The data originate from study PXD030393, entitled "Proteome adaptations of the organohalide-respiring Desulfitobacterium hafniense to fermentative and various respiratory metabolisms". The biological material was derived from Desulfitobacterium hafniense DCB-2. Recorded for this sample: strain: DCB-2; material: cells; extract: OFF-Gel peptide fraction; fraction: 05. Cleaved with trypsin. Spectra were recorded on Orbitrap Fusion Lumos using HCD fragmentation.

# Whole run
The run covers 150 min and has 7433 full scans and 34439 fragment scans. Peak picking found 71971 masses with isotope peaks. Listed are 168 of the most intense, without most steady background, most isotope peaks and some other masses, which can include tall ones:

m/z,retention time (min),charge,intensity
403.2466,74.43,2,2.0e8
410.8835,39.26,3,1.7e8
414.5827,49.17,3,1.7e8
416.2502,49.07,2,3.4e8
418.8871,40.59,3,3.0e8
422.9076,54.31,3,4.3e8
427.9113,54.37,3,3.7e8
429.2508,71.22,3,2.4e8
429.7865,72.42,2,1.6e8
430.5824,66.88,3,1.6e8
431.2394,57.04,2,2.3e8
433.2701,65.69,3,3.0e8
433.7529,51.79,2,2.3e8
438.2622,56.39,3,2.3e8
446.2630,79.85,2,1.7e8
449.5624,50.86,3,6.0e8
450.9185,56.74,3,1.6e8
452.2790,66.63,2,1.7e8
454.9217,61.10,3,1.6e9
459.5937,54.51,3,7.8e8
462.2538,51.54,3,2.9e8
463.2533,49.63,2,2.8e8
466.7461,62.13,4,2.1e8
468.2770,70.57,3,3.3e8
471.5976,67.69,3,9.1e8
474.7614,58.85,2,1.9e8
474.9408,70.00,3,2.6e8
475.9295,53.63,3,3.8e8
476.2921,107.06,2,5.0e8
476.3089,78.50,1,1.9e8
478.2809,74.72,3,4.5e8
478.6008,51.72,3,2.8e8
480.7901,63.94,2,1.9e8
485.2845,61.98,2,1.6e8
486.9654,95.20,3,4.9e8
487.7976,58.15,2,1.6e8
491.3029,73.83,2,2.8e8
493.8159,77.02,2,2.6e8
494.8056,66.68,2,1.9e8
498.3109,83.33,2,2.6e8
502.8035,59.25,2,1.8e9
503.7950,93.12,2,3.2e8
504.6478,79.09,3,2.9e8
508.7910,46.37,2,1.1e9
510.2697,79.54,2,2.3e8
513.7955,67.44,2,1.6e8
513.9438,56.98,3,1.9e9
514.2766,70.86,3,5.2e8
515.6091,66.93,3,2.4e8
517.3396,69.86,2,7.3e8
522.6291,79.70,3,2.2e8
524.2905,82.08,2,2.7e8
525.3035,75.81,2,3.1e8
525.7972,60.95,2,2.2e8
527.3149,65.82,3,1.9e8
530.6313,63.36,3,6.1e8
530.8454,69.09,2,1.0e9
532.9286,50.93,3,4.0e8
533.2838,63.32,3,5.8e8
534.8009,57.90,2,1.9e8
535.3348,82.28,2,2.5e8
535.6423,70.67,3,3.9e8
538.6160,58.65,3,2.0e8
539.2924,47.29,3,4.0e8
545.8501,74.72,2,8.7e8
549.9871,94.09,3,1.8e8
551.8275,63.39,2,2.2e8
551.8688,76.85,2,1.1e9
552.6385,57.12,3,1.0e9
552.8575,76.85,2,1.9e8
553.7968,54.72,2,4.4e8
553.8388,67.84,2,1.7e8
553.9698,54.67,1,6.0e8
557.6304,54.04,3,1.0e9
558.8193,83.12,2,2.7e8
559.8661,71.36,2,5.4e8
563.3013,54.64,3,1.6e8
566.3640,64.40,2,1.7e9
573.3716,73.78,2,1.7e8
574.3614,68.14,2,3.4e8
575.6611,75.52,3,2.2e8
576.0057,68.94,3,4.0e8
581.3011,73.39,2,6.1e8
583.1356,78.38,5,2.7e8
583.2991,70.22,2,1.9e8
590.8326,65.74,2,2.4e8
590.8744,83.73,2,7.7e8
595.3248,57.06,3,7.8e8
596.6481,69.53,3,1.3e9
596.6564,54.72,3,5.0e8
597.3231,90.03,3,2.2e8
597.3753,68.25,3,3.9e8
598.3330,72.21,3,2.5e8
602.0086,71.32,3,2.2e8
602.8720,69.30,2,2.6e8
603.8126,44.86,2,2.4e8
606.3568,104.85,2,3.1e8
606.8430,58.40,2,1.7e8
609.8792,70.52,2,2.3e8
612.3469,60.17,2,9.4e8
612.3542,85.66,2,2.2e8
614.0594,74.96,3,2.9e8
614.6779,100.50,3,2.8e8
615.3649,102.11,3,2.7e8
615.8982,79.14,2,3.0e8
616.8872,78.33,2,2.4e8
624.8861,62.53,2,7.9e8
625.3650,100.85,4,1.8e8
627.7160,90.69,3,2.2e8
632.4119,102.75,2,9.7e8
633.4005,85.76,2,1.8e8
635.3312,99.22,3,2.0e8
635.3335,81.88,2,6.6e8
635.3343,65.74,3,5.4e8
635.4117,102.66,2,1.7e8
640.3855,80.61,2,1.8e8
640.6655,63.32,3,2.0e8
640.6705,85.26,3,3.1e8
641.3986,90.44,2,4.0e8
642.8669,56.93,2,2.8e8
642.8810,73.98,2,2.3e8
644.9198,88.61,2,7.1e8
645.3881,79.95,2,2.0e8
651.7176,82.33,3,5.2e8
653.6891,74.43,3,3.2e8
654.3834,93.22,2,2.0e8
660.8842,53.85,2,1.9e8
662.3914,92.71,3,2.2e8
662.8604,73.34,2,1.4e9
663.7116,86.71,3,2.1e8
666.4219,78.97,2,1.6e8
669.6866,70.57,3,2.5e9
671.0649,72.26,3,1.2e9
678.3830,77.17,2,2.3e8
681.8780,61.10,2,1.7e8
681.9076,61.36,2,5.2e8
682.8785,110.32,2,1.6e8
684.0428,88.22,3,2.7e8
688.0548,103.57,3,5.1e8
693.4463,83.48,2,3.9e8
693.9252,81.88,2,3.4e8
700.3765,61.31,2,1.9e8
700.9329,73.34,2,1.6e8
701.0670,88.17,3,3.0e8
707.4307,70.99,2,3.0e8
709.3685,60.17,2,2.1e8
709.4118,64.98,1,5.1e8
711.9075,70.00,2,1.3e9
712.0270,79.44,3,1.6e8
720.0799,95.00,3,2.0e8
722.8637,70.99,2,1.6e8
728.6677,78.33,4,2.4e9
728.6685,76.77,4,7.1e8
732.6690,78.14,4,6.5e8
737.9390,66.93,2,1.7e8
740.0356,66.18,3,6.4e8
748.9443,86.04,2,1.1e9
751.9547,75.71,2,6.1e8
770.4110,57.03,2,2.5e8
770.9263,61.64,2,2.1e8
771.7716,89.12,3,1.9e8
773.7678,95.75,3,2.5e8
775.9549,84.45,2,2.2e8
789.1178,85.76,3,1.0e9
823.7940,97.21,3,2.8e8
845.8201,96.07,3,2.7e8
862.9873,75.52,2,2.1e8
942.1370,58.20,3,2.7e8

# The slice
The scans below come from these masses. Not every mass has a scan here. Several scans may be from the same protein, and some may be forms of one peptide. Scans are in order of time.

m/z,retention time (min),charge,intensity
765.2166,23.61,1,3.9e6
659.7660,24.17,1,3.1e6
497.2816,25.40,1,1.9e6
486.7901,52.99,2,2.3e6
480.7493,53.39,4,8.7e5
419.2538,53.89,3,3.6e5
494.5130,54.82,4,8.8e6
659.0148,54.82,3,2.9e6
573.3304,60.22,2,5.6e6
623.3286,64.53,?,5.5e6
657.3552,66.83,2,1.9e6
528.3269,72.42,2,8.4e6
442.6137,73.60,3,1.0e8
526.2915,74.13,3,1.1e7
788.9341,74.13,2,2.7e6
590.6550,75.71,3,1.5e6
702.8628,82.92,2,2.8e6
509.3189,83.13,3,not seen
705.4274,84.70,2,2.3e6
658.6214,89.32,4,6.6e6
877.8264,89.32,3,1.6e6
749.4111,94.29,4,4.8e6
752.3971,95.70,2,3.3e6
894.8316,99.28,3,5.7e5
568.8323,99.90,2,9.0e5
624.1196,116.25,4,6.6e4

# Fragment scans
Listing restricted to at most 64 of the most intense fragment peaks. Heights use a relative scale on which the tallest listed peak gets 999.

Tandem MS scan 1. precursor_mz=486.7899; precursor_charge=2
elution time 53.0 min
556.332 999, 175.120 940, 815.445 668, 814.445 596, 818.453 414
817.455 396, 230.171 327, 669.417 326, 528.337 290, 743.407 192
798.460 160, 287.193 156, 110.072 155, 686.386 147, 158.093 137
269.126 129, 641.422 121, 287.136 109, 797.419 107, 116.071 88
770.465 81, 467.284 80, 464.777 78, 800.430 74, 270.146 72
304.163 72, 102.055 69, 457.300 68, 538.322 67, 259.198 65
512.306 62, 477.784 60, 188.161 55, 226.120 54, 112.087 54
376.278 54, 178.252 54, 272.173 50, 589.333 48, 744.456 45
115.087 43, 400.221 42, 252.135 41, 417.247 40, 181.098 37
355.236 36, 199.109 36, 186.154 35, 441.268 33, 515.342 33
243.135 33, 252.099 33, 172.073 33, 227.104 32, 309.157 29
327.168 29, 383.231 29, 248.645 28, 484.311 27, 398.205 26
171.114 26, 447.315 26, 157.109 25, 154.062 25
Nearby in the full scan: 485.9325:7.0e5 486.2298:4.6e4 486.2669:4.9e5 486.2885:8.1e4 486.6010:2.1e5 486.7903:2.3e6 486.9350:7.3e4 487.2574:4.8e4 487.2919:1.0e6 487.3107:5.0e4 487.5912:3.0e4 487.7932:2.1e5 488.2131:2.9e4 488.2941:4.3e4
Marked peaks:
immonium E	102.06
immonium R-NH3	112.09
y1-H2O	157.11
y1-NH3	158.09
internal PT-CO	171.11
y1	175.12
internal PT-H2O	181.10
internal PT	199.11
whole tag	230.17
internal IE	243.14
internal PTA-H2O	252.14
a1	259.20
internal PTA	270.15
y2-NH3	287.14
b1	287.19
y2	304.16
internal PTAI	383.23
y3-NH3	400.22
y3	417.25
a3	457.30
b3-H2O	467.28
precursor-H2O 2+	477.78
a4	528.34
b4-H2O	538.32
b4	556.33
y5	589.33
a5	641.42
b5	669.42
y6	686.39
a6	770.47
b6	798.46
Plausible peptides:
1) [+229.1629]-GPTAIER: highly likely, 95%
Source protein: Acriflavin resistance protein (Dhaf_4520, B8FWM3)

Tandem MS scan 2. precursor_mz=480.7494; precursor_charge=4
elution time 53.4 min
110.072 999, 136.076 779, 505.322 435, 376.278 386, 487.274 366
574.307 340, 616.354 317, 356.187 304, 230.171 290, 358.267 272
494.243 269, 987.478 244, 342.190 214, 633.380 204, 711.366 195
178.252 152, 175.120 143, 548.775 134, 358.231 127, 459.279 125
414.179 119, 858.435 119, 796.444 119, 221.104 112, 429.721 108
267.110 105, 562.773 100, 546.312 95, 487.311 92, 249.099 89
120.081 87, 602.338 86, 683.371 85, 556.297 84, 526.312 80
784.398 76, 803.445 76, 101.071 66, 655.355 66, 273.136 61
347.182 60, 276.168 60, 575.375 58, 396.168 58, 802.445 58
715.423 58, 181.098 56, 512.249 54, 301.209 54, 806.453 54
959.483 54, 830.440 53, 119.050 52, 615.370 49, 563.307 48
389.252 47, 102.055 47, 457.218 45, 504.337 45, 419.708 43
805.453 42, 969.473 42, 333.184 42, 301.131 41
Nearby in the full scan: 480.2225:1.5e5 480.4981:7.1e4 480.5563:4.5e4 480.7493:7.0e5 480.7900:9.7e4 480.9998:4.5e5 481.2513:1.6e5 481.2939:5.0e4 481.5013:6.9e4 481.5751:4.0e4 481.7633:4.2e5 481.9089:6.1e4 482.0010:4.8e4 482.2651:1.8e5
Marked peaks:
immonium Q	101.07
immonium E	102.06
immonium H	110.07
immonium F	120.08
immonium Y	136.08
whole tag	230.17
internal EH-H2O	249.10
internal EH	267.11
internal HY-CO	273.14
internal HY	301.13
b1	301.21
b5-H2O 2+	347.18
b5 2+	356.19
b2	358.23
y1-H2O	358.27
y1	376.28
internal HFE-H2O	396.17
internal HFE	414.18
b6 2+	429.72
a3	459.28
b3	487.27
y2-H2O	487.31
b7 2+	494.24
y2	505.32
a4	546.31
b4-H2O	556.30
b8 2+	562.77
b4	574.31
y3-H2O	615.37
y3-NH3	616.35
y3	633.38
a5	683.37
b5	711.37
y4	796.44
a6	830.44
b6	858.44
a7	959.48
b7-H2O	969.47
b7	987.48
Plausible peptides:
1) [+229.1629]-AGESHFEHYQEK[+229.1629]: almost certain, 99%
Source protein: Catalase (Dhaf_1646, B8FPG7)

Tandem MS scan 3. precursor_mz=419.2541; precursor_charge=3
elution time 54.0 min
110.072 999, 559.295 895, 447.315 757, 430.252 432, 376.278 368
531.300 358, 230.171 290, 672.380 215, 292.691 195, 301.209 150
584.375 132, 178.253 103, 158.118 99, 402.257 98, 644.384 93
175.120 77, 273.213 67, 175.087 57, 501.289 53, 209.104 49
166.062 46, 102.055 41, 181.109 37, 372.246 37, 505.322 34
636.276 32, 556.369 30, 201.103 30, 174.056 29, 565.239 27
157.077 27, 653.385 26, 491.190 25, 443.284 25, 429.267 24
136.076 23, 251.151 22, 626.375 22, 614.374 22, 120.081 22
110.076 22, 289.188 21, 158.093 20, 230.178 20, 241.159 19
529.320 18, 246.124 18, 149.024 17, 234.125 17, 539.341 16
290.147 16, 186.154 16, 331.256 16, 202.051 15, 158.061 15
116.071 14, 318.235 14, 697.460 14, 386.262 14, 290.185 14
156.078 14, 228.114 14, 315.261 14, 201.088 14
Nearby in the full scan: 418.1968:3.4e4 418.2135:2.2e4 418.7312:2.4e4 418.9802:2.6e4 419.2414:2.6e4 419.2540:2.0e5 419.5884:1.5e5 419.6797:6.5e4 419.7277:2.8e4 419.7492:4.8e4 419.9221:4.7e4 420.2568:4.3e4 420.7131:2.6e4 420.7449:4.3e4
Marked peaks:
immonium E	102.06
immonium H	110.07
internal HA-CO	181.11
internal HA	209.10
whole tag	230.17
a1	273.21
y3 2+	292.69
b1	301.21
y1	376.28
a2	402.26
b2	430.25
y2	447.32
y3	584.38
a4	644.38
b4	672.38
Plausible peptides:
1) [+229.1629]-AEIEHAK[+229.1629]: about even, 45%
2) [+229.1629]-AEEIHAK[+229.1629]: less likely, 10%
3) none of these: about even, 45%
Two adjacent residues could be the other way round.

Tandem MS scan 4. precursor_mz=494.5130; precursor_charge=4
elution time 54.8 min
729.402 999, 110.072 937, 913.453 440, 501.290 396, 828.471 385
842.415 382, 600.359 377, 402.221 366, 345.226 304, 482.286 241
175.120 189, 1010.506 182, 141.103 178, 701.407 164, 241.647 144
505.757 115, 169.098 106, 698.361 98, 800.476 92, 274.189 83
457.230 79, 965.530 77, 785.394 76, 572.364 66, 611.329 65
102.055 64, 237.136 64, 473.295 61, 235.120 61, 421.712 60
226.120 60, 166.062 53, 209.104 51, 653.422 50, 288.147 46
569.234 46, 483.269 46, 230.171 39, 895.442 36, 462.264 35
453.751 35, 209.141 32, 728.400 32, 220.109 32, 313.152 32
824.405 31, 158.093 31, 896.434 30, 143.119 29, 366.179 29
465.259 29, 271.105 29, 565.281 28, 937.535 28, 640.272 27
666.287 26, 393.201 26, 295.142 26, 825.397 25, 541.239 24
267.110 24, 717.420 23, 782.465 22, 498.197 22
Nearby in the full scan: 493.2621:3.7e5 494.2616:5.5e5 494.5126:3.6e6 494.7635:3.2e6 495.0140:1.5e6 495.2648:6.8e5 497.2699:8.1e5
Marked peaks:
immonium E	102.06
immonium H	110.07
internal PA-CO	141.10
y1-NH3	158.09
internal PA	169.10
y1	175.12
internal HA	209.10
internal VH-CO	209.14
internal PAG	226.12
whole tag	230.17
internal HP	235.12
internal VH	237.14
y4 2+	241.65
internal EH	267.11
y2	274.19
internal PAGS	313.15
y3	345.23
internal EVH	366.18
y7 2+	393.20
b2	402.22
y8 2+	421.71
y9 2+	457.23
y4-NH3	465.26
a3	473.30
y4	482.29
b7 2+	483.27
b3	501.29
y10 2+	505.76
y11-H2O 2+	565.28
a4	572.36
b4	600.36
y5	611.33
y6	698.36
a5	701.41
b5	729.40
y7	785.39
a6	800.48
y8-H2O	824.41
b6	828.47
y8	842.42
y9-H2O	895.44
y9-NH3	896.43
y9	913.45
a7	937.54
b7	965.53
y10	1010.51
Plausible peptides:
1) [+229.1629]-GDVVEVHPAGSSEHAVR: almost certain, 99%
Source protein: UvrABC system protein B (uvrB, B8FYX8)

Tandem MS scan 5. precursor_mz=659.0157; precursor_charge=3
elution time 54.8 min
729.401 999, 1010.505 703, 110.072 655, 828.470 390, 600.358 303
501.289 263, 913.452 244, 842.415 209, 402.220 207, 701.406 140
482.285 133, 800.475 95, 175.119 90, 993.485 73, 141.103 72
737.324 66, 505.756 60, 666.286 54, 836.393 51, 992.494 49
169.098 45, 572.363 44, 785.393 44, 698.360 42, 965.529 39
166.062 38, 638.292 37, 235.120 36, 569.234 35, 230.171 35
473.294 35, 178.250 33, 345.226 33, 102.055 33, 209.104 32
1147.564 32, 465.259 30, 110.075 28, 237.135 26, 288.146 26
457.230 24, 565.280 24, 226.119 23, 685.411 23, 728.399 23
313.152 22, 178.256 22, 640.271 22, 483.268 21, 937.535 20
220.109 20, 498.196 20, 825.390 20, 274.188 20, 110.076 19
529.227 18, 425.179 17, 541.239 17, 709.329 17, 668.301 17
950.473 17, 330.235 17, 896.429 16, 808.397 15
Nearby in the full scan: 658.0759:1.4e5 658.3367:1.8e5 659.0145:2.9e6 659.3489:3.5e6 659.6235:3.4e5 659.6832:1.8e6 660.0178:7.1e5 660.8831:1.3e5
The same neutral mass as scan 4, at another charge and at about the same time. The peaks in common include scan 4's y4, y6, y7, y8, y9, y9 2+, y10 and y10 2+.
Marked peaks:
immonium E	102.06
immonium H	110.07
internal PA-CO	141.10
internal PA	169.10
y1	175.12
internal HA	209.10
internal PAG	226.12
whole tag	230.17
internal HP	235.12
internal VH	237.14
y2	274.19
internal PAGS	313.15
y3	345.23
b2	402.22
internal SEHA	425.18
y9 2+	457.23
y4-NH3	465.26
a3	473.29
y4	482.29
b7 2+	483.27
b3	501.29
y10 2+	505.76
internal PAGSSE	529.23
y11-H2O 2+	565.28
a4	572.36
b4	600.36
y6	698.36
a5	701.41
b5	729.40
y7	785.39
a6	800.48
y8-NH3	825.39
b6	828.47
y8	842.42
y9-NH3	896.43
y9	913.45
a7	937.54
b7	965.53
y10-H2O	992.49
y10-NH3	993.49
y10	1010.51
y11	1147.56
Plausible peptides:
1) [+229.1629]-GDVVEVHPAGSSEHAVR: almost certain, 99%
Source protein: UvrABC system protein B (uvrB, B8FYX8)

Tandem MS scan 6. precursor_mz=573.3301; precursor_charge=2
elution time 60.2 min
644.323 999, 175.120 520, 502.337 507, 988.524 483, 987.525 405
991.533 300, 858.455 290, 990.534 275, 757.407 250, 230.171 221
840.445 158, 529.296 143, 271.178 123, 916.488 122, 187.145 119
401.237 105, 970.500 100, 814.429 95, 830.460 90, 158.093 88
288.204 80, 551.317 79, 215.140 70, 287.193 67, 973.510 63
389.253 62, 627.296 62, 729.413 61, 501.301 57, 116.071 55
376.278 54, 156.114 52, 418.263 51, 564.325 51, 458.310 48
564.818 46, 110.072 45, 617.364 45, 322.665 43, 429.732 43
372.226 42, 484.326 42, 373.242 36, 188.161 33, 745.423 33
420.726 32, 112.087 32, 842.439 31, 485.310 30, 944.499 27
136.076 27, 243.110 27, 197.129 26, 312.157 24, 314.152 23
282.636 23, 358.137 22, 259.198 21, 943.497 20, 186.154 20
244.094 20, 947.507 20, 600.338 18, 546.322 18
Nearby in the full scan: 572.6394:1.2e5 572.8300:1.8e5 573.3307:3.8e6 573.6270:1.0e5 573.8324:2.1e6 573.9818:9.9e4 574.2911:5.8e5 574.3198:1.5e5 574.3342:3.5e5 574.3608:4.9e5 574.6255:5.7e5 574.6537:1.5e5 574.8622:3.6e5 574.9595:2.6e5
Marked peaks:
immonium R-NH3	112.09
y1-NH3	158.09
y1	175.12
internal LT-CO	187.15
internal LT-H2O	197.13
internal LT	215.14
whole tag	230.17
internal NQ	243.11
internal QD	244.09
a1	259.20
y2-NH3	271.18
b1	287.19
y2	288.20
internal NQD	358.14
y3-NH3	372.23
a2	373.24
y3	389.25
b2	401.24
y4-H2O	484.33
y4-NH3	485.31
a3	501.30
y4	502.34
b3	529.30
precursor-H2O 2+	564.33
precursor-NH3 2+	564.82
y5-NH3	600.34
y5	617.36
b4-NH3	627.30
b4	644.32
a5	729.41
y6	745.42
b5	757.41
a6	830.46
b6-H2O	840.45
y7-NH3	842.44
b6	858.46
Plausible peptides:
1) [+229.1629]-GNQDLTIR: almost certain, 99%
Source protein: Acriflavin resistance protein (Dhaf_4520, B8FWM3)

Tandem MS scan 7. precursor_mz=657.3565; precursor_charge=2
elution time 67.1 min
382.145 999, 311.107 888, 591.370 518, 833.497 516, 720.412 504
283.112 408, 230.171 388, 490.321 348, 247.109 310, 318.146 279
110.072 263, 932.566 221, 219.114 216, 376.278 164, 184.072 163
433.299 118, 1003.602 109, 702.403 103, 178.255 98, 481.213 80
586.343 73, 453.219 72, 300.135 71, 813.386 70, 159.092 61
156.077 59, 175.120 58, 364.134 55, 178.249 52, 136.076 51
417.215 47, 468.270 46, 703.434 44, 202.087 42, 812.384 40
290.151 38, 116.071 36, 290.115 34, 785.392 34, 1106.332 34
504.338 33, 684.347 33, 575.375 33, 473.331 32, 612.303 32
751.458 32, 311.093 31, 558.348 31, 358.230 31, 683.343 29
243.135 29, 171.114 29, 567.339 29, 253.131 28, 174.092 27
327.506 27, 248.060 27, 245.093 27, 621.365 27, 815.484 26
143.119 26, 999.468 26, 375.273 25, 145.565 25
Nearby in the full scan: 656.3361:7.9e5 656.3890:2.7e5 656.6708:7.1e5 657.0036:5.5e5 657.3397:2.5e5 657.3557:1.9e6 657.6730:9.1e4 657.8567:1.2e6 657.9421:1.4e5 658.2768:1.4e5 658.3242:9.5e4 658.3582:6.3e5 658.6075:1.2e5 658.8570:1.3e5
Marked peaks:
immonium Y	136.08
internal AV-CO	143.12
internal AV	171.11
whole tag	230.17
internal IE	243.14
b2-CH4SO	247.11
a2	283.11
b2	311.11
b3-CH4SO	318.15
b3-H2O	364.13
y1	376.28
b3	382.15
b4-CH4SO	417.22
y2	433.30
a4	453.22
b4	481.21
y3	490.32
y4	591.37
y5-H2O	702.40
y5	720.41
y6-H2O	815.48
y6	833.50
y7	932.57
y8	1003.60
Plausible peptides:
1) M[+15.9949]YAVIETGGK[+229.1629]: almost certain, 99%
Source protein: Large ribosomal subunit protein bL21 (rplU, B8FUS3)

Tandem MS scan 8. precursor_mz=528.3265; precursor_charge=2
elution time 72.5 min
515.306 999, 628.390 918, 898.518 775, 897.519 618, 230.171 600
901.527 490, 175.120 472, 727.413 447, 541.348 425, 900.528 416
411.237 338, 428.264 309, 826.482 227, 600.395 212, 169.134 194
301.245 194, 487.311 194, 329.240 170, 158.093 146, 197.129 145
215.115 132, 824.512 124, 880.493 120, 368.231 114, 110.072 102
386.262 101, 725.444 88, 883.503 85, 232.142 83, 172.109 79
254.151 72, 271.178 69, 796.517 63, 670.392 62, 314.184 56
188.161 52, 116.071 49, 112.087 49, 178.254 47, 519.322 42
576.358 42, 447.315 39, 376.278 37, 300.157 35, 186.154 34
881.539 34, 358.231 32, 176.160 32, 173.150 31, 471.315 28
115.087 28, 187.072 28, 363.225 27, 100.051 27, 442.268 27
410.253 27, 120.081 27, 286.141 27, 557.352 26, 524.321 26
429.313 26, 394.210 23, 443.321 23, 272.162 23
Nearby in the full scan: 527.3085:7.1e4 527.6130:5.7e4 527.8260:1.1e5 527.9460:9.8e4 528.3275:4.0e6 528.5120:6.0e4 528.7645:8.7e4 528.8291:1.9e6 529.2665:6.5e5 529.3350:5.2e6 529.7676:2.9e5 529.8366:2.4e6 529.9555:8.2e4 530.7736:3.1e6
Marked peaks:
immonium R-NH3	112.09
y1-NH3	158.09
internal PV-CO	169.13
y1	175.12
internal GE	187.07
internal PV	197.13
y2-NH3	215.12
whole tag	230.17
y2	232.14
internal PVG	254.15
y5 2+	271.18
internal GEI	300.16
a1	301.25
y3-NH3	314.18
b1	329.24
b2	386.26
y4-H2O	410.25
y4-NH3	411.24
y4	428.26
a3	487.31
b3	515.31
precursor-H2O 2+	519.32
y5-NH3	524.32
y5	541.35
a4	600.40
b4	628.39
y6	670.39
b5	725.44
y7	727.41
a6	796.52
b6	824.51
b7	881.54
Plausible peptides:
1) [+229.1629]-VGEIPVGR: almost certain, 99%
Source protein: Acriflavin resistance protein (Dhaf_4520, B8FWM3)

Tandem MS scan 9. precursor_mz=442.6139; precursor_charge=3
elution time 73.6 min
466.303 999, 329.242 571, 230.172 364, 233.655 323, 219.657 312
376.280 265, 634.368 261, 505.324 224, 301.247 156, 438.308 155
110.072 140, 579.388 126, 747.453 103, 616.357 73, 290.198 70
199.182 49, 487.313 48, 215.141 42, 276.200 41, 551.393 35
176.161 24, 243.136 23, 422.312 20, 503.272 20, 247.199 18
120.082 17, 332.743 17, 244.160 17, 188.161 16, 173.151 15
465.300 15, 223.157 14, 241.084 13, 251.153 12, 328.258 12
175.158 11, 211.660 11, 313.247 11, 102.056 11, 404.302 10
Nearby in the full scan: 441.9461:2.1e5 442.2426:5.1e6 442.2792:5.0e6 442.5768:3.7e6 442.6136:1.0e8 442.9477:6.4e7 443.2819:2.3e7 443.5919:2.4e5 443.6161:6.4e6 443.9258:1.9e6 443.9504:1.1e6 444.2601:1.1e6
Marked peaks:
immonium E	102.06
immonium H	110.07
internal LE-CO	215.14
internal HL-CO	223.16
whole tag	230.17
b2 2+	233.66
internal LE	243.14
y2-H2O 2+	244.16
internal HL	251.15
b3 2+	290.20
a1	301.25
b1	329.24
y1	376.28
a2	438.31
b2	466.30
y2-H2O	487.31
y2	505.32
a3	551.39
b3	579.39
y3-H2O	616.36
y3	634.37
y4	747.45
Plausible peptides:
1) [+229.1629]-VHLLEEK[+229.1629]: almost certain, 99%
Source protein: DegT/DnrJ/EryC1/StrS aminotransferase (Dhaf_1037, B8FZM3)

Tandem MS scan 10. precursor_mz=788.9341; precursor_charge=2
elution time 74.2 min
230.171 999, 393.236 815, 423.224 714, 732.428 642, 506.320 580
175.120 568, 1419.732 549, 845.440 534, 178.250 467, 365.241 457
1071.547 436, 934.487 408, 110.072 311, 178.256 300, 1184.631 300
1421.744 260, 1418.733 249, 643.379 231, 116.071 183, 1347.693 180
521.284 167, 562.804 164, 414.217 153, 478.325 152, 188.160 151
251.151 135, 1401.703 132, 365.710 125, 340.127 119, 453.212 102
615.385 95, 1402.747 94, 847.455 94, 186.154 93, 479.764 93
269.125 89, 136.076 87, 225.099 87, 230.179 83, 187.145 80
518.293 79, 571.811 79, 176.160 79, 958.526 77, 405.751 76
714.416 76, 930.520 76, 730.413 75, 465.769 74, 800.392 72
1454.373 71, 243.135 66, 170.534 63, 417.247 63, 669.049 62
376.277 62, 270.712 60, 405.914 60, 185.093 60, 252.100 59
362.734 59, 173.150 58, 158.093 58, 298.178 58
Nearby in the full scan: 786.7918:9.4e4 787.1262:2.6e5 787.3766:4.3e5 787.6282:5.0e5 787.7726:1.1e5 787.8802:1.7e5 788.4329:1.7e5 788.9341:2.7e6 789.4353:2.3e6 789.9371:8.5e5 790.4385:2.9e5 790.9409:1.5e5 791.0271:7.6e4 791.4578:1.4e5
Marked peaks:
immonium H	110.07
immonium Y	136.08
y1-NH3	158.09
y1	175.12
internal HS	225.10
whole tag	230.17
internal LE	243.14
internal LH	251.15
internal HSD	340.13
a1	365.24
b1	393.24
b5-H2O 2+	414.22
y3	417.25
b5 2+	423.22
internal LHSD	453.21
a2	478.33
b6 2+	479.76
b2	506.32
y4	518.29
b7-H2O 2+	521.28
b8-H2O 2+	571.81
a3	615.39
b3	643.38
y6-H2O	714.42
b4	730.41
y6	732.43
b5	845.44
y7	847.46
y8	934.49
b6	958.53
y9	1071.55
y10	1184.63
b10	1402.75
Plausible peptides:
1) [+229.1629]-YLHSDITTLER: almost certain, 99%
Source protein: UvrABC system protein B (uvrB, B8FYX8)

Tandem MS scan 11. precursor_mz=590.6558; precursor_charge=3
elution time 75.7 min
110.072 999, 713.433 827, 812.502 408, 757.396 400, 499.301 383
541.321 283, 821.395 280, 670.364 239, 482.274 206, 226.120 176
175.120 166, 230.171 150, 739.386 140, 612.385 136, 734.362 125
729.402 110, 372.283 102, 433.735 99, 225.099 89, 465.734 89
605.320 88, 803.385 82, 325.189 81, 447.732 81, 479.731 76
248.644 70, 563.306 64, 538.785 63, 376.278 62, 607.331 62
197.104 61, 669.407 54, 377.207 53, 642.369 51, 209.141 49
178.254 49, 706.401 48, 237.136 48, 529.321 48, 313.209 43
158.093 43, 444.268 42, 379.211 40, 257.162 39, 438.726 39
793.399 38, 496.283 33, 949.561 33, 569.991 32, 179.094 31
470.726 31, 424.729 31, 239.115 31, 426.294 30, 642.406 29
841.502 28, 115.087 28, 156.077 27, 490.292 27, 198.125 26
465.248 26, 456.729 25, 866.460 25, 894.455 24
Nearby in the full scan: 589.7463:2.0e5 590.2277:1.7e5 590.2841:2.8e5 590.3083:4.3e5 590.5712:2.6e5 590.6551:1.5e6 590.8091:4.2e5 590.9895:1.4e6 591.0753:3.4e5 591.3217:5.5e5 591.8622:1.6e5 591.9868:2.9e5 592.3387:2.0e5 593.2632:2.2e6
Marked peaks:
immonium H	110.07
y1-NH3	158.09
y1	175.12
internal SH-CO	197.10
internal PQ-CO	198.13
internal HV-CO	209.14
internal SH	225.10
internal PQ	226.12
whole tag	230.17
internal HV	237.14
y2-NH3	257.16
internal PQV	325.19
b1	377.21
b2-CH4SO	426.29
b6-H2O 2+	470.73
b6 2+	479.73
y4-NH3	482.27
b2	490.29
y4	499.30
b3-CH4SO	541.32
b3	605.32
y5	612.39
b4-CH4SO	670.36
y6	713.43
b4	734.36
b5-CH4SO	757.40
a5	793.40
b5-H2O	803.39
y7	812.50
b5	821.40
b6-CH4SO	894.46
y8	949.56
Plausible peptides:
1) [+229.1629]-M[+15.9949]IDESHVTLPQVR: almost certain, 99%
Source protein: UvrABC system protein B (uvrB, B8FYX8)

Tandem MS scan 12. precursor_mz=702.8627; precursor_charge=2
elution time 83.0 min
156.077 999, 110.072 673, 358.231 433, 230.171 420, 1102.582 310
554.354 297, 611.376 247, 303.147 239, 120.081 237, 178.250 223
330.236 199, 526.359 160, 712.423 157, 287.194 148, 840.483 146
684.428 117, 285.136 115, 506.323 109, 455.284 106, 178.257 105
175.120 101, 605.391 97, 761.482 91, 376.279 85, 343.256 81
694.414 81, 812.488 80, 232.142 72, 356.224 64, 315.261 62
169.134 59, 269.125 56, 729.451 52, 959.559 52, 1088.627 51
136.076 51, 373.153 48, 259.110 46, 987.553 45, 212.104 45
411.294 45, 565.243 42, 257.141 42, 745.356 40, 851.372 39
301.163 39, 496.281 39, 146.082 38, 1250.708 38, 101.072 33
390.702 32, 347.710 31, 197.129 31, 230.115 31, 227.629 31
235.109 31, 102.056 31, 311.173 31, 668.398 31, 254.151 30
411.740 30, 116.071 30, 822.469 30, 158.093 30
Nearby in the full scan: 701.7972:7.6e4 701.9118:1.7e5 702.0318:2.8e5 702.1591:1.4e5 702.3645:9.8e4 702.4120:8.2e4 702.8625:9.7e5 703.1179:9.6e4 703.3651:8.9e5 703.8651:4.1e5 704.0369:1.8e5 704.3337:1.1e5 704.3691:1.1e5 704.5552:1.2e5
Marked peaks:
immonium Q	101.07
immonium H	110.07
immonium F	120.08
y1	156.08
internal PV-CO	169.13
internal PV	197.13
internal TQ-H2O	212.10
internal TQ	230.12
whole tag	230.17
internal PVG	254.15
y2-H2O	285.14
b1	287.19
y2	303.15
a2	330.24
b2	358.23
b3	455.28
a4	526.36
b4	554.35
y4	565.24
b5	611.38
a6	684.43
b6-H2O	694.41
b6	712.42
a7	812.49
b7-H2O	822.47
b7	840.48
y7	851.37
a8	959.56
b8	987.55
b9	1102.58
Plausible peptides:
1) [+229.1629]-GAPVGTQFDFH: almost certain, 99%
Source protein: DegT/DnrJ/EryC1/StrS aminotransferase (Dhaf_1037, B8FZM3)

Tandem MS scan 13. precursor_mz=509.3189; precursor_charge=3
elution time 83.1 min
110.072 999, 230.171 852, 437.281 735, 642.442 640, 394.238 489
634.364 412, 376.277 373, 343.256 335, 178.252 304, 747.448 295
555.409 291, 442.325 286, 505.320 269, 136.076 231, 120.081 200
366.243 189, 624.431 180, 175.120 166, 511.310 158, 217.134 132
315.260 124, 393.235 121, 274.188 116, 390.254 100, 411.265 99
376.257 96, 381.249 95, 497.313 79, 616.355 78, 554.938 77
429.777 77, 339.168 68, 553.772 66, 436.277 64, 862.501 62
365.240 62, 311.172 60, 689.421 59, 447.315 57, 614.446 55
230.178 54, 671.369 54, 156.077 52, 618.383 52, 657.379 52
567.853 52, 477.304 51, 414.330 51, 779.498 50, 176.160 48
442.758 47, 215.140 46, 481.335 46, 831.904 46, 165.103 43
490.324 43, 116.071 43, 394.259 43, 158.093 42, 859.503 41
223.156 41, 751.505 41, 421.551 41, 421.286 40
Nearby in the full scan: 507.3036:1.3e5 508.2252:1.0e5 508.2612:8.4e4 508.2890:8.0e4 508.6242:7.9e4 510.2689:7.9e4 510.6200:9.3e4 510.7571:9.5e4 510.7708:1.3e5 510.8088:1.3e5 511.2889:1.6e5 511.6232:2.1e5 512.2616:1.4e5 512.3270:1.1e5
Marked peaks:
immonium H	110.07
whole tag	230.17
a1	315.26
b1	343.26
y1	376.28
b5-H2O 2+	381.25
b5 2+	390.25
a2	414.33
b2	442.33
y5 2+	442.76
y2	505.32
b3	555.41
a4	614.45
y3-H2O	616.36
b4-H2O	624.43
y3	634.36
b4	642.44
y4	747.45
a5	751.51
b5	779.50
Plausible peptides:
1) [+229.1629]-LVLSHLEEK[+229.1629]: almost certain, 99%
Source protein: Small GTP-binding protein (Dhaf_2220, B8FSP2)

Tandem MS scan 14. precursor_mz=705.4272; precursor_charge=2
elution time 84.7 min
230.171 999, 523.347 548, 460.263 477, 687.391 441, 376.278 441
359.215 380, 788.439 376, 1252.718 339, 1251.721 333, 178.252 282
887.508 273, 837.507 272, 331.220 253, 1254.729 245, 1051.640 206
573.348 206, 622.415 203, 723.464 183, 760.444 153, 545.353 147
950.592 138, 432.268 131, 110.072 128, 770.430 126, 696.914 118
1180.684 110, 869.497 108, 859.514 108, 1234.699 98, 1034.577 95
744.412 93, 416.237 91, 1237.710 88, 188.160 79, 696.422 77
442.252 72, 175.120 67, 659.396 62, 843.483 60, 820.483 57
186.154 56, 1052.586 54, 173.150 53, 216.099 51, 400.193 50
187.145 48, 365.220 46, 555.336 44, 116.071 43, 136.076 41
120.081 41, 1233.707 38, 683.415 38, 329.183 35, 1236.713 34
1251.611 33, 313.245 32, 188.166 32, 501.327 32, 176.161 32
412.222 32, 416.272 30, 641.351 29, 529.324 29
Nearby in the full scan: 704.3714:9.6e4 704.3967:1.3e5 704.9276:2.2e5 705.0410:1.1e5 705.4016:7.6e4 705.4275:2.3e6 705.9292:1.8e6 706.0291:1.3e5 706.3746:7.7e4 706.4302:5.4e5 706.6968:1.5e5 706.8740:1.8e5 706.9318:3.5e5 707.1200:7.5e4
Marked peaks:
immonium F	120.08
internal NT	216.10
whole tag	230.17
internal TIN	329.18
a1	331.22
b1	359.22
y1	376.28
a2	432.27
b2-H2O	442.25
b2	460.26
y2	523.35
a3	545.35
b3-H2O	555.34
b3	573.35
y3	622.42
a4	659.40
b4	687.39
precursor-H2O 2+	696.42
precursor-NH3 2+	696.91
y4	723.46
a5	760.44
b5-H2O	770.43
b5	788.44
y5-NH3	820.48
y5	837.51
a6	859.51
b6-H2O	869.50
b6	887.51
y6	950.59
b7	1034.58
y7	1051.64
Plausible peptides:
1) [+229.1629]-ETINTVFK[+229.1629]: almost certain, 99%
Source protein: Acriflavin resistance protein (Dhaf_4520, B8FWM3)

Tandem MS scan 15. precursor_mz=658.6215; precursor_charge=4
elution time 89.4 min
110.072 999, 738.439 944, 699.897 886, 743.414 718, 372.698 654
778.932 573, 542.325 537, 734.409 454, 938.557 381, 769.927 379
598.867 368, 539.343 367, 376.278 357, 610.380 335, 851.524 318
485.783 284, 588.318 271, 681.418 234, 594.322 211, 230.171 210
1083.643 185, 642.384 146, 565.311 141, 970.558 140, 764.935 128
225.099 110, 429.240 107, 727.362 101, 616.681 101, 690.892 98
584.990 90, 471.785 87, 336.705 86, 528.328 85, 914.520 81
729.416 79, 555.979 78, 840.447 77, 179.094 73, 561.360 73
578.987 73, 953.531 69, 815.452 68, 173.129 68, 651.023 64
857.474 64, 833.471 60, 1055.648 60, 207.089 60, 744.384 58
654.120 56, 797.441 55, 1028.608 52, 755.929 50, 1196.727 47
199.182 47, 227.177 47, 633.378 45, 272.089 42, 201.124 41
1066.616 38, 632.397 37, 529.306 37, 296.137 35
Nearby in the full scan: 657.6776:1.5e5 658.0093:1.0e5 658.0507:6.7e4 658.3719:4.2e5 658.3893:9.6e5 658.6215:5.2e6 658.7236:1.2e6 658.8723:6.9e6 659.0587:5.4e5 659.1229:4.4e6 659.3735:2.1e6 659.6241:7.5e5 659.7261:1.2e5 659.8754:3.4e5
Marked peaks:
immonium H	110.07
internal IS-CO	173.13
internal IL-CO	199.18
internal IS	201.12
internal HS-H2O	207.09
internal HS	225.10
internal IL	227.18
whole tag	230.17
internal SAH	296.14
b4 2+	372.70
y1	376.28
b5 2+	429.24
b6 2+	485.78
y8-H2O 2+	529.31
y2	539.34
b7 2+	542.33
b13 3+	565.31
b14 3+	594.32
b8 2+	598.87
y3	610.38
b9-H2O 2+	633.38
b9 2+	642.38
b16 3+	651.02
precursor-H2O 4+	654.12
y4	681.42
b10-H2O 2+	690.89
b10 2+	699.90
b4-NH3	727.36
b11-H2O 2+	734.41
y5	738.44
b11 2+	743.41
b4	744.38
b12-H2O 2+	769.93
b12 2+	778.93
b5-NH3	840.45
y6	851.52
b5	857.47
y7	938.56
b6-NH3	953.53
b6	970.56
a7	1055.65
b7-NH3	1066.62
b7	1083.64
b8	1196.73
Plausible peptides:
1) [+229.1629]-NREDILLISDSAHSIGAAYK[+229.1629]: almost certain, 99%
Source protein: DegT/DnrJ/EryC1/StrS aminotransferase (Dhaf_1037, B8FZM3)
Probably mixed in: [+229.1629]-VGQEATVIINSAGQK[+229.1629] (3+, m/z 658.39): y3 561.36, y4 632.40, b6 815.45, y6 833.47, b7 914.52

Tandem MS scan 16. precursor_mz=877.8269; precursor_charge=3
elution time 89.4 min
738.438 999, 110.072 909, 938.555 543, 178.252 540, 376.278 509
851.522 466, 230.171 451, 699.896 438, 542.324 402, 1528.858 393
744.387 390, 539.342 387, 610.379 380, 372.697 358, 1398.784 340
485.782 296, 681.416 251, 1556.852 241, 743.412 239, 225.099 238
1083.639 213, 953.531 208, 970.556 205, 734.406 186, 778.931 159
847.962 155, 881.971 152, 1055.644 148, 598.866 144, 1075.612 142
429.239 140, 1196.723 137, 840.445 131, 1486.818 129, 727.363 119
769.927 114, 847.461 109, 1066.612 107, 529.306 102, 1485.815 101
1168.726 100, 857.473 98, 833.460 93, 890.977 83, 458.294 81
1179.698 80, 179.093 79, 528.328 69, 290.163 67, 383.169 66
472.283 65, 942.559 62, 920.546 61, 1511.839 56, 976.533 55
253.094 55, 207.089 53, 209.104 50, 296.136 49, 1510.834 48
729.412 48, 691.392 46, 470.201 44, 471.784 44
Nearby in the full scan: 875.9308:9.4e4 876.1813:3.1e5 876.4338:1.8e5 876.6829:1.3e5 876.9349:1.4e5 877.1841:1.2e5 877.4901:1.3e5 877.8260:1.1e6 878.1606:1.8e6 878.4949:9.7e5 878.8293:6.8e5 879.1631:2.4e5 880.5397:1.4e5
The same neutral mass as scan 15, in a different charge state and at about the same time. Recurring here: scan 15's b12 2+, y1, y2, y3, y4, y5, y6 and y7.
Marked peaks:
immonium H	110.07
internal HS-H2O	207.09
internal AH	209.10
internal HS	225.10
whole tag	230.17
internal SAH	296.14
b4 2+	372.70
y1	376.28
internal SAHS	383.17
b5 2+	429.24
b6 2+	485.78
y8-H2O 2+	529.31
y2	539.34
b7 2+	542.32
b8 2+	598.87
y3	610.38
y4	681.42
b10 2+	699.90
b4-NH3	727.36
b11-H2O 2+	734.41
y5	738.44
b11 2+	743.41
b4	744.39
b12-H2O 2+	769.93
b12 2+	778.93
b5-NH3	840.45
b13 2+	847.46
b13 2+ isotope	847.96
y6	851.52
b5	857.47
b14-H2O 2+	881.97
b14 2+	890.98
y7-H2O	920.55
y7	938.56
a6	942.56
b6-NH3	953.53
b6	970.56
a7	1055.64
b7-NH3	1066.61
y8	1075.61
b7	1083.64
a8	1168.73
b8-NH3	1179.70
b8	1196.72
b10	1398.78
b11	1485.82
b11 isotope	1486.82
a12	1528.86
b12	1556.85
Plausible peptides:
1) [+229.1629]-NREDILLISDSAHSIGAAYK[+229.1629]: almost certain, 99%
Source protein: DegT/DnrJ/EryC1/StrS aminotransferase (Dhaf_1037, B8FZM3)

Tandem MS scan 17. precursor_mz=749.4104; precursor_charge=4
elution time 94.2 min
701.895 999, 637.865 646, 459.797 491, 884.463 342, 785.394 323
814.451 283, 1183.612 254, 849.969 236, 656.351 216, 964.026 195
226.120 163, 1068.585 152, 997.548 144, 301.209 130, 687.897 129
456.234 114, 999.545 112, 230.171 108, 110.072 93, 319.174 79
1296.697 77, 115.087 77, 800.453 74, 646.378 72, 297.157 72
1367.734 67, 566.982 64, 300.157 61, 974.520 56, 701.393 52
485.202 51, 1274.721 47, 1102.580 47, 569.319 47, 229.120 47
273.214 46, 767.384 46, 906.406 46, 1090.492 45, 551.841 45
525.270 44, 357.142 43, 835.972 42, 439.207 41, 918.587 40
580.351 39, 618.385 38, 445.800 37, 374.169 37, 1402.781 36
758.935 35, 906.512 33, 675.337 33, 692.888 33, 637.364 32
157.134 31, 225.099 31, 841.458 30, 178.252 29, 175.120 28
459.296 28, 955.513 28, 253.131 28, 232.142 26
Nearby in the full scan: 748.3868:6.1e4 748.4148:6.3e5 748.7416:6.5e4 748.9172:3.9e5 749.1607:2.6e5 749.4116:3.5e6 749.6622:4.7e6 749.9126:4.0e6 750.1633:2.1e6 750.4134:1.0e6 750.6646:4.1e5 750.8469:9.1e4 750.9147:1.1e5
Marked peaks:
immonium H	110.07
y1	175.12
internal HS	225.10
internal QP	226.12
internal ID	229.12
whole tag	230.17
y2	232.14
a1	273.21
internal PQA	297.16
internal AID	300.16
b1	301.21
y3	319.17
internal PSGD	357.14
y4-NH3	439.21
y4	456.23
b4 2+	459.80
internal PSGDQ	485.20
internal PQAID	525.27
b6 2+	551.84
y5	569.32
b7 2+	580.35
internal PYK[+229.1629]	618.39
b8 2+	637.87
y6	656.35
b9-H2O 2+	692.89
b9 2+	701.90
y7-H2O	767.38
y7	785.39
b11 2+	814.45
b12-NH3 2+	841.46
b12 2+	849.97
y8	884.46
b13 2+	906.51
b4	918.59
b14-NH3 2+	955.51
b14 2+	964.03
y9	997.55
b15 2+	999.55
y10	1068.59
y11	1183.61
b8	1274.72
y12	1296.70
y13	1367.73
b9	1402.78
Plausible peptides:
1) [+229.1629]-APYK[+229.1629]PSGDQPQAIDALVESIHSGR: almost certain, 99%
Source protein: UvrABC system protein B (uvrB, B8FYX8)

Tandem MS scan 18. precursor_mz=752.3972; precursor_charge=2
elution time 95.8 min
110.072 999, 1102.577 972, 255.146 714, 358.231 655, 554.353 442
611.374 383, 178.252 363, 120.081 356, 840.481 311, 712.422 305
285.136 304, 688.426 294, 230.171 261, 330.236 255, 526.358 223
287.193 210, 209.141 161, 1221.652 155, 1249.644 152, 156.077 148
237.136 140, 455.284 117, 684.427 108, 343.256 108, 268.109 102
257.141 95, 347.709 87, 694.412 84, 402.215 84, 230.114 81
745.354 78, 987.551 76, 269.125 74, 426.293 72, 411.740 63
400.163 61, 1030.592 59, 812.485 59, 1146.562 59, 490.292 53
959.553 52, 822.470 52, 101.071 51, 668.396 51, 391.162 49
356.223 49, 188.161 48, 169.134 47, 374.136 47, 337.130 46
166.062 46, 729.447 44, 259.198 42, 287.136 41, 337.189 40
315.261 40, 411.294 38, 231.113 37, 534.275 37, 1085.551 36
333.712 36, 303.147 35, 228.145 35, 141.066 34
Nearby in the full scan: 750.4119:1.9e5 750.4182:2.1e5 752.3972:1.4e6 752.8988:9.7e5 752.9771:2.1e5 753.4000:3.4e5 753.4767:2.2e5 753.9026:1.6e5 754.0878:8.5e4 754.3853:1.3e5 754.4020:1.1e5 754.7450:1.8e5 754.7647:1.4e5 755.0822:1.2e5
Relative to scan 12, the neutral mass is about 99.07 Da heavier. Recurring here: scan 12's b2, b3, b4, b5, b6, b7, b8 and b9. Shifted by that mass: that scan's y1 to 255.15 (y2 here), y2 to 402.22 (y3 here).
Marked peaks:
immonium Q	101.07
immonium H	110.07
immonium F	120.08
internal TQ	230.11
whole tag	230.17
y2-H2O	237.14
y2	255.15
internal FH-CO	257.14
a1	259.20
internal GTQ-H2O	269.13
internal FH	285.14
internal GTQ	287.14
b1	287.19
a2	330.24
b2	358.23
internal QFD	391.16
internal DFH	400.16
y3	402.22
b3	455.28
a4	526.36
b4	554.35
b5	611.37
a6	684.43
b6-H2O	694.41
b6	712.42
a7	812.49
b7-H2O	822.47
b7	840.48
a8	959.55
b8	987.55
b9-NH3	1085.55
b9	1102.58
y10	1146.56
a10	1221.65
b10	1249.64
Plausible peptides:
1) [+229.1629]-GAPVGTQFDFHV: almost certain, 99%
Source protein: DegT/DnrJ/EryC1/StrS aminotransferase (Dhaf_1037, B8FZM3)

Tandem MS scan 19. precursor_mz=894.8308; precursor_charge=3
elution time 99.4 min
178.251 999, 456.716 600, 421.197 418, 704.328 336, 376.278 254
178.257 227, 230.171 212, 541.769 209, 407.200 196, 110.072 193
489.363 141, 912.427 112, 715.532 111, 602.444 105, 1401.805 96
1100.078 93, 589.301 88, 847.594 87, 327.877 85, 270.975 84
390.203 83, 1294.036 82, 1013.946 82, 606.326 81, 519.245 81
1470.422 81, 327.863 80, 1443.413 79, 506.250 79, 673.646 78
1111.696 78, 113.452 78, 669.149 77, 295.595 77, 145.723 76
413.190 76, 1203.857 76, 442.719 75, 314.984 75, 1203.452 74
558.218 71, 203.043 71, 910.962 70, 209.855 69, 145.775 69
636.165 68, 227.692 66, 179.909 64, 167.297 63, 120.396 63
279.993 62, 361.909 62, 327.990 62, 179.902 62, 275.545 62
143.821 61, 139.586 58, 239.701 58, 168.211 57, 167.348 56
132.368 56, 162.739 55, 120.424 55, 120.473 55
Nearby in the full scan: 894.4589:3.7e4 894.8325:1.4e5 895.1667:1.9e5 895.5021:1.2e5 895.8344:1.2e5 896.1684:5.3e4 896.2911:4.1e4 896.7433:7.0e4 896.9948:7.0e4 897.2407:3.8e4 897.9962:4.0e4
Marked peaks:
immonium H	110.07
whole tag	230.17
y1	376.28
b1	390.20
b5 2+	421.20
b6 2+	456.72
y2	489.36
b7 2+	506.25
b8 2+	541.77
b3	589.30
y3	602.44
b4	704.33
y4	715.53
b6	912.43
y8-NH3	1111.70
Plausible peptides:
1) [+229.1629]-C[+57.0215]QADHAVALASNSQGLDLILK[+229.1629]: almost certain, 99%
Source protein: DegT/DnrJ/EryC1/StrS aminotransferase (Dhaf_1037, B8FZM3)

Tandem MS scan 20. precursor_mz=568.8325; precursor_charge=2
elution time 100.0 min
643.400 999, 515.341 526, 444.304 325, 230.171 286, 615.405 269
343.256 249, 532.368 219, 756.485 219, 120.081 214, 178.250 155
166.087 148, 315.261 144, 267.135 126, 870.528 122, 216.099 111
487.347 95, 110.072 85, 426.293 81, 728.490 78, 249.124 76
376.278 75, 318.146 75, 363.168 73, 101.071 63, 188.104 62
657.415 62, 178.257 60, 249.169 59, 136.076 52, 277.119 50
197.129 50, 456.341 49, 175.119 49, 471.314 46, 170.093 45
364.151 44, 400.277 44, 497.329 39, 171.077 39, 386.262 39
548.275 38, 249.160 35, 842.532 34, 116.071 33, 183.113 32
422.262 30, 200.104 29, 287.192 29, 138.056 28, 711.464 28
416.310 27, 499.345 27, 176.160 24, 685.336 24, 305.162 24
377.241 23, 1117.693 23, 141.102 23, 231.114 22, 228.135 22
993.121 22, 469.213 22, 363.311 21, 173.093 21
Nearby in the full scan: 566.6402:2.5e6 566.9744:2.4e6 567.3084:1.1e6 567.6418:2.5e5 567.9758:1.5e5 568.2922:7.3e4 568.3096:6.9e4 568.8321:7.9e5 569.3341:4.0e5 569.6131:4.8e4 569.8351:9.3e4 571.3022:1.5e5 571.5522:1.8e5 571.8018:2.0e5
Marked peaks:
immonium Q	101.07
immonium F	120.08
y1	166.09
internal TA	173.09
internal NT-CO	188.10
internal AQ	200.10
internal NT	216.10
internal LN	228.14
whole tag	230.17
y2-H2O	249.12
y2	267.14
a1	315.26
b1	343.26
y3-H2O	363.17
y3-NH3	364.15
a2	416.31
b2-H2O	426.29
b2	444.30
a3	487.35
b3-H2O	497.33
b3	515.34
a4	615.41
b4	643.40
a5	728.49
b5	756.49
a6	842.53
b6	870.53
Plausible peptides:
1) [+229.1629]-ITAQLNTF: almost certain, 99%
Source protein: Extracellular solute-binding protein family 3 (Dhaf_2296, B8FT93)

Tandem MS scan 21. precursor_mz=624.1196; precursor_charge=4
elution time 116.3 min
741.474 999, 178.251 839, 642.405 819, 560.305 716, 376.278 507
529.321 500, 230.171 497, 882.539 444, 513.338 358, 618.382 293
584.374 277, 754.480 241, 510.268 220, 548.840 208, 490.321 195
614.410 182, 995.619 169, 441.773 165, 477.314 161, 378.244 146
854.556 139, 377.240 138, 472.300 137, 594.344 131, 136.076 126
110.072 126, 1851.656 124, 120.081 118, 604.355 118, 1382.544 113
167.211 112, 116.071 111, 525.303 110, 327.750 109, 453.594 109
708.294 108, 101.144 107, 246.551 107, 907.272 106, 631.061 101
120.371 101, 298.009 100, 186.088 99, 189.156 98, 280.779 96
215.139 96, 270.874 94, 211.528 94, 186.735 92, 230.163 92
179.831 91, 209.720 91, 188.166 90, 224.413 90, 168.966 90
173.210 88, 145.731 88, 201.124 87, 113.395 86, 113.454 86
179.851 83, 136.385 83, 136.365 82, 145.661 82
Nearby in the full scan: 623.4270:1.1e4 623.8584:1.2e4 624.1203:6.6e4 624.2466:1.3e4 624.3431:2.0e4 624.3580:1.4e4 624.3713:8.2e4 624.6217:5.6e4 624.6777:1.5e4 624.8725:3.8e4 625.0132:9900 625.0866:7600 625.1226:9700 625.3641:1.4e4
Marked peaks:
immonium H	110.07
internal NA	186.09
internal LT	215.14
whole tag	230.17
y1	376.28
y7 2+	441.77
b2	472.30
y2	513.34
b3	529.32
y9 2+	548.84
y3	584.37
y10-NH3 2+	604.36
a4	614.41
b4	642.41
b5	741.47
y5	754.48
b6	854.56
y7	882.54
y8	995.62
Plausible peptides:
1) [+229.1629]-ELGLVLTNAEQTIGAGIAHK[+229.1629]: almost certain, 99%
Source protein: Transcriptional regulator, GntR family (Dhaf_2626, B8FVE3)

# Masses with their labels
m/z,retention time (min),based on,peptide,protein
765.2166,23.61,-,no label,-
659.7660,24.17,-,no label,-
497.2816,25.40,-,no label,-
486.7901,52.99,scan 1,[+229.1629]-GPTAIER,Acriflavin resistance protein (B8FWM3)
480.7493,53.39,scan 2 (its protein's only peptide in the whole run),[+229.1629]-AGESHFEHYQEK[+229.1629],Catalase (B8FPG7) (rests on one peptide)
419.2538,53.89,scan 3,[+229.1629]-AEIEHAK[+229.1629] (only a guess),-
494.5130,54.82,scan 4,[+229.1629]-GDVVEVHPAGSSEHAVR,uvrB
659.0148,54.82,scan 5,[+229.1629]-GDVVEVHPAGSSEHAVR,uvrB
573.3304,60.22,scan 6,[+229.1629]-GNQDLTIR,Acriflavin resistance protein (B8FWM3)
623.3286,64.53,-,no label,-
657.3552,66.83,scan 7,M[+15.9949]YAVIETGGK[+229.1629],rplU
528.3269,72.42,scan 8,[+229.1629]-VGEIPVGR,Acriflavin resistance protein (B8FWM3)
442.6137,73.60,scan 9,[+229.1629]-VHLLEEK[+229.1629],DegT/DnrJ/EryC1/StrS aminotransferase (B8FZM3)
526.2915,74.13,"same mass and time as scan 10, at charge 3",[+229.1629]-YLHSDITTLER,uvrB
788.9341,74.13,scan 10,[+229.1629]-YLHSDITTLER,uvrB
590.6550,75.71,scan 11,[+229.1629]-M[+15.9949]IDESHVTLPQVR,uvrB
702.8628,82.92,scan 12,[+229.1629]-GAPVGTQFDFH,DegT/DnrJ/EryC1/StrS aminotransferase (B8FZM3)
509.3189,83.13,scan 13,[+229.1629]-LVLSHLEEK[+229.1629],Small GTP-binding protein (B8FSP2)
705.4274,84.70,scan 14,[+229.1629]-ETINTVFK[+229.1629],Acriflavin resistance protein (B8FWM3)
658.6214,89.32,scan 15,[+229.1629]-NREDILLISDSAHSIGAAYK[+229.1629],DegT/DnrJ/EryC1/StrS aminotransferase (B8FZM3)
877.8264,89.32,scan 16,[+229.1629]-NREDILLISDSAHSIGAAYK[+229.1629],DegT/DnrJ/EryC1/StrS aminotransferase (B8FZM3)
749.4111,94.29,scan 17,[+229.1629]-APYK[+229.1629]PSGDQPQAIDALVESIHSGR,uvrB
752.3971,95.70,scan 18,[+229.1629]-GAPVGTQFDFHV,DegT/DnrJ/EryC1/StrS aminotransferase (B8FZM3)
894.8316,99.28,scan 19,[+229.1629]-C[+57.0215]QADHAVALASNSQGLDLILK[+229.1629],DegT/DnrJ/EryC1/StrS aminotransferase (B8FZM3)
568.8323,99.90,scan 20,[+229.1629]-ITAQLNTF,Extracellular solute-binding protein family 3 (B8FT93)
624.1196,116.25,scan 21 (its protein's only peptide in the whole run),[+229.1629]-ELGLVLTNAEQTIGAGIAHK[+229.1629],"Transcriptional regulator, GntR family (B8FVE3) (rests on one peptide)"

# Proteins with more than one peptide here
- Scans 1, 6, 8 and 14: 4 peptides of Acriflavin resistance protein (Dhaf_4520, B8FWM3). These scans cover residues 222-229, 327-334, 490-497 and 801-807 of its 1043 residues.
- Scans 4, 5, 10, 11 and 17: 4 peptides of UvrABC system protein B (uvrB, B8FYX8). These scans cover residues 7-30, 195-211, 334-346 and 472-482 of its 683 residues.
- Scans 9, 12, 15, 16, 18 and 19: 5 peptides of DegT/DnrJ/EryC1/StrS aminotransferase (Dhaf_1037, B8FZM3). These scans cover residues 36-42, 47-67 and 149-180 of its 389 residues.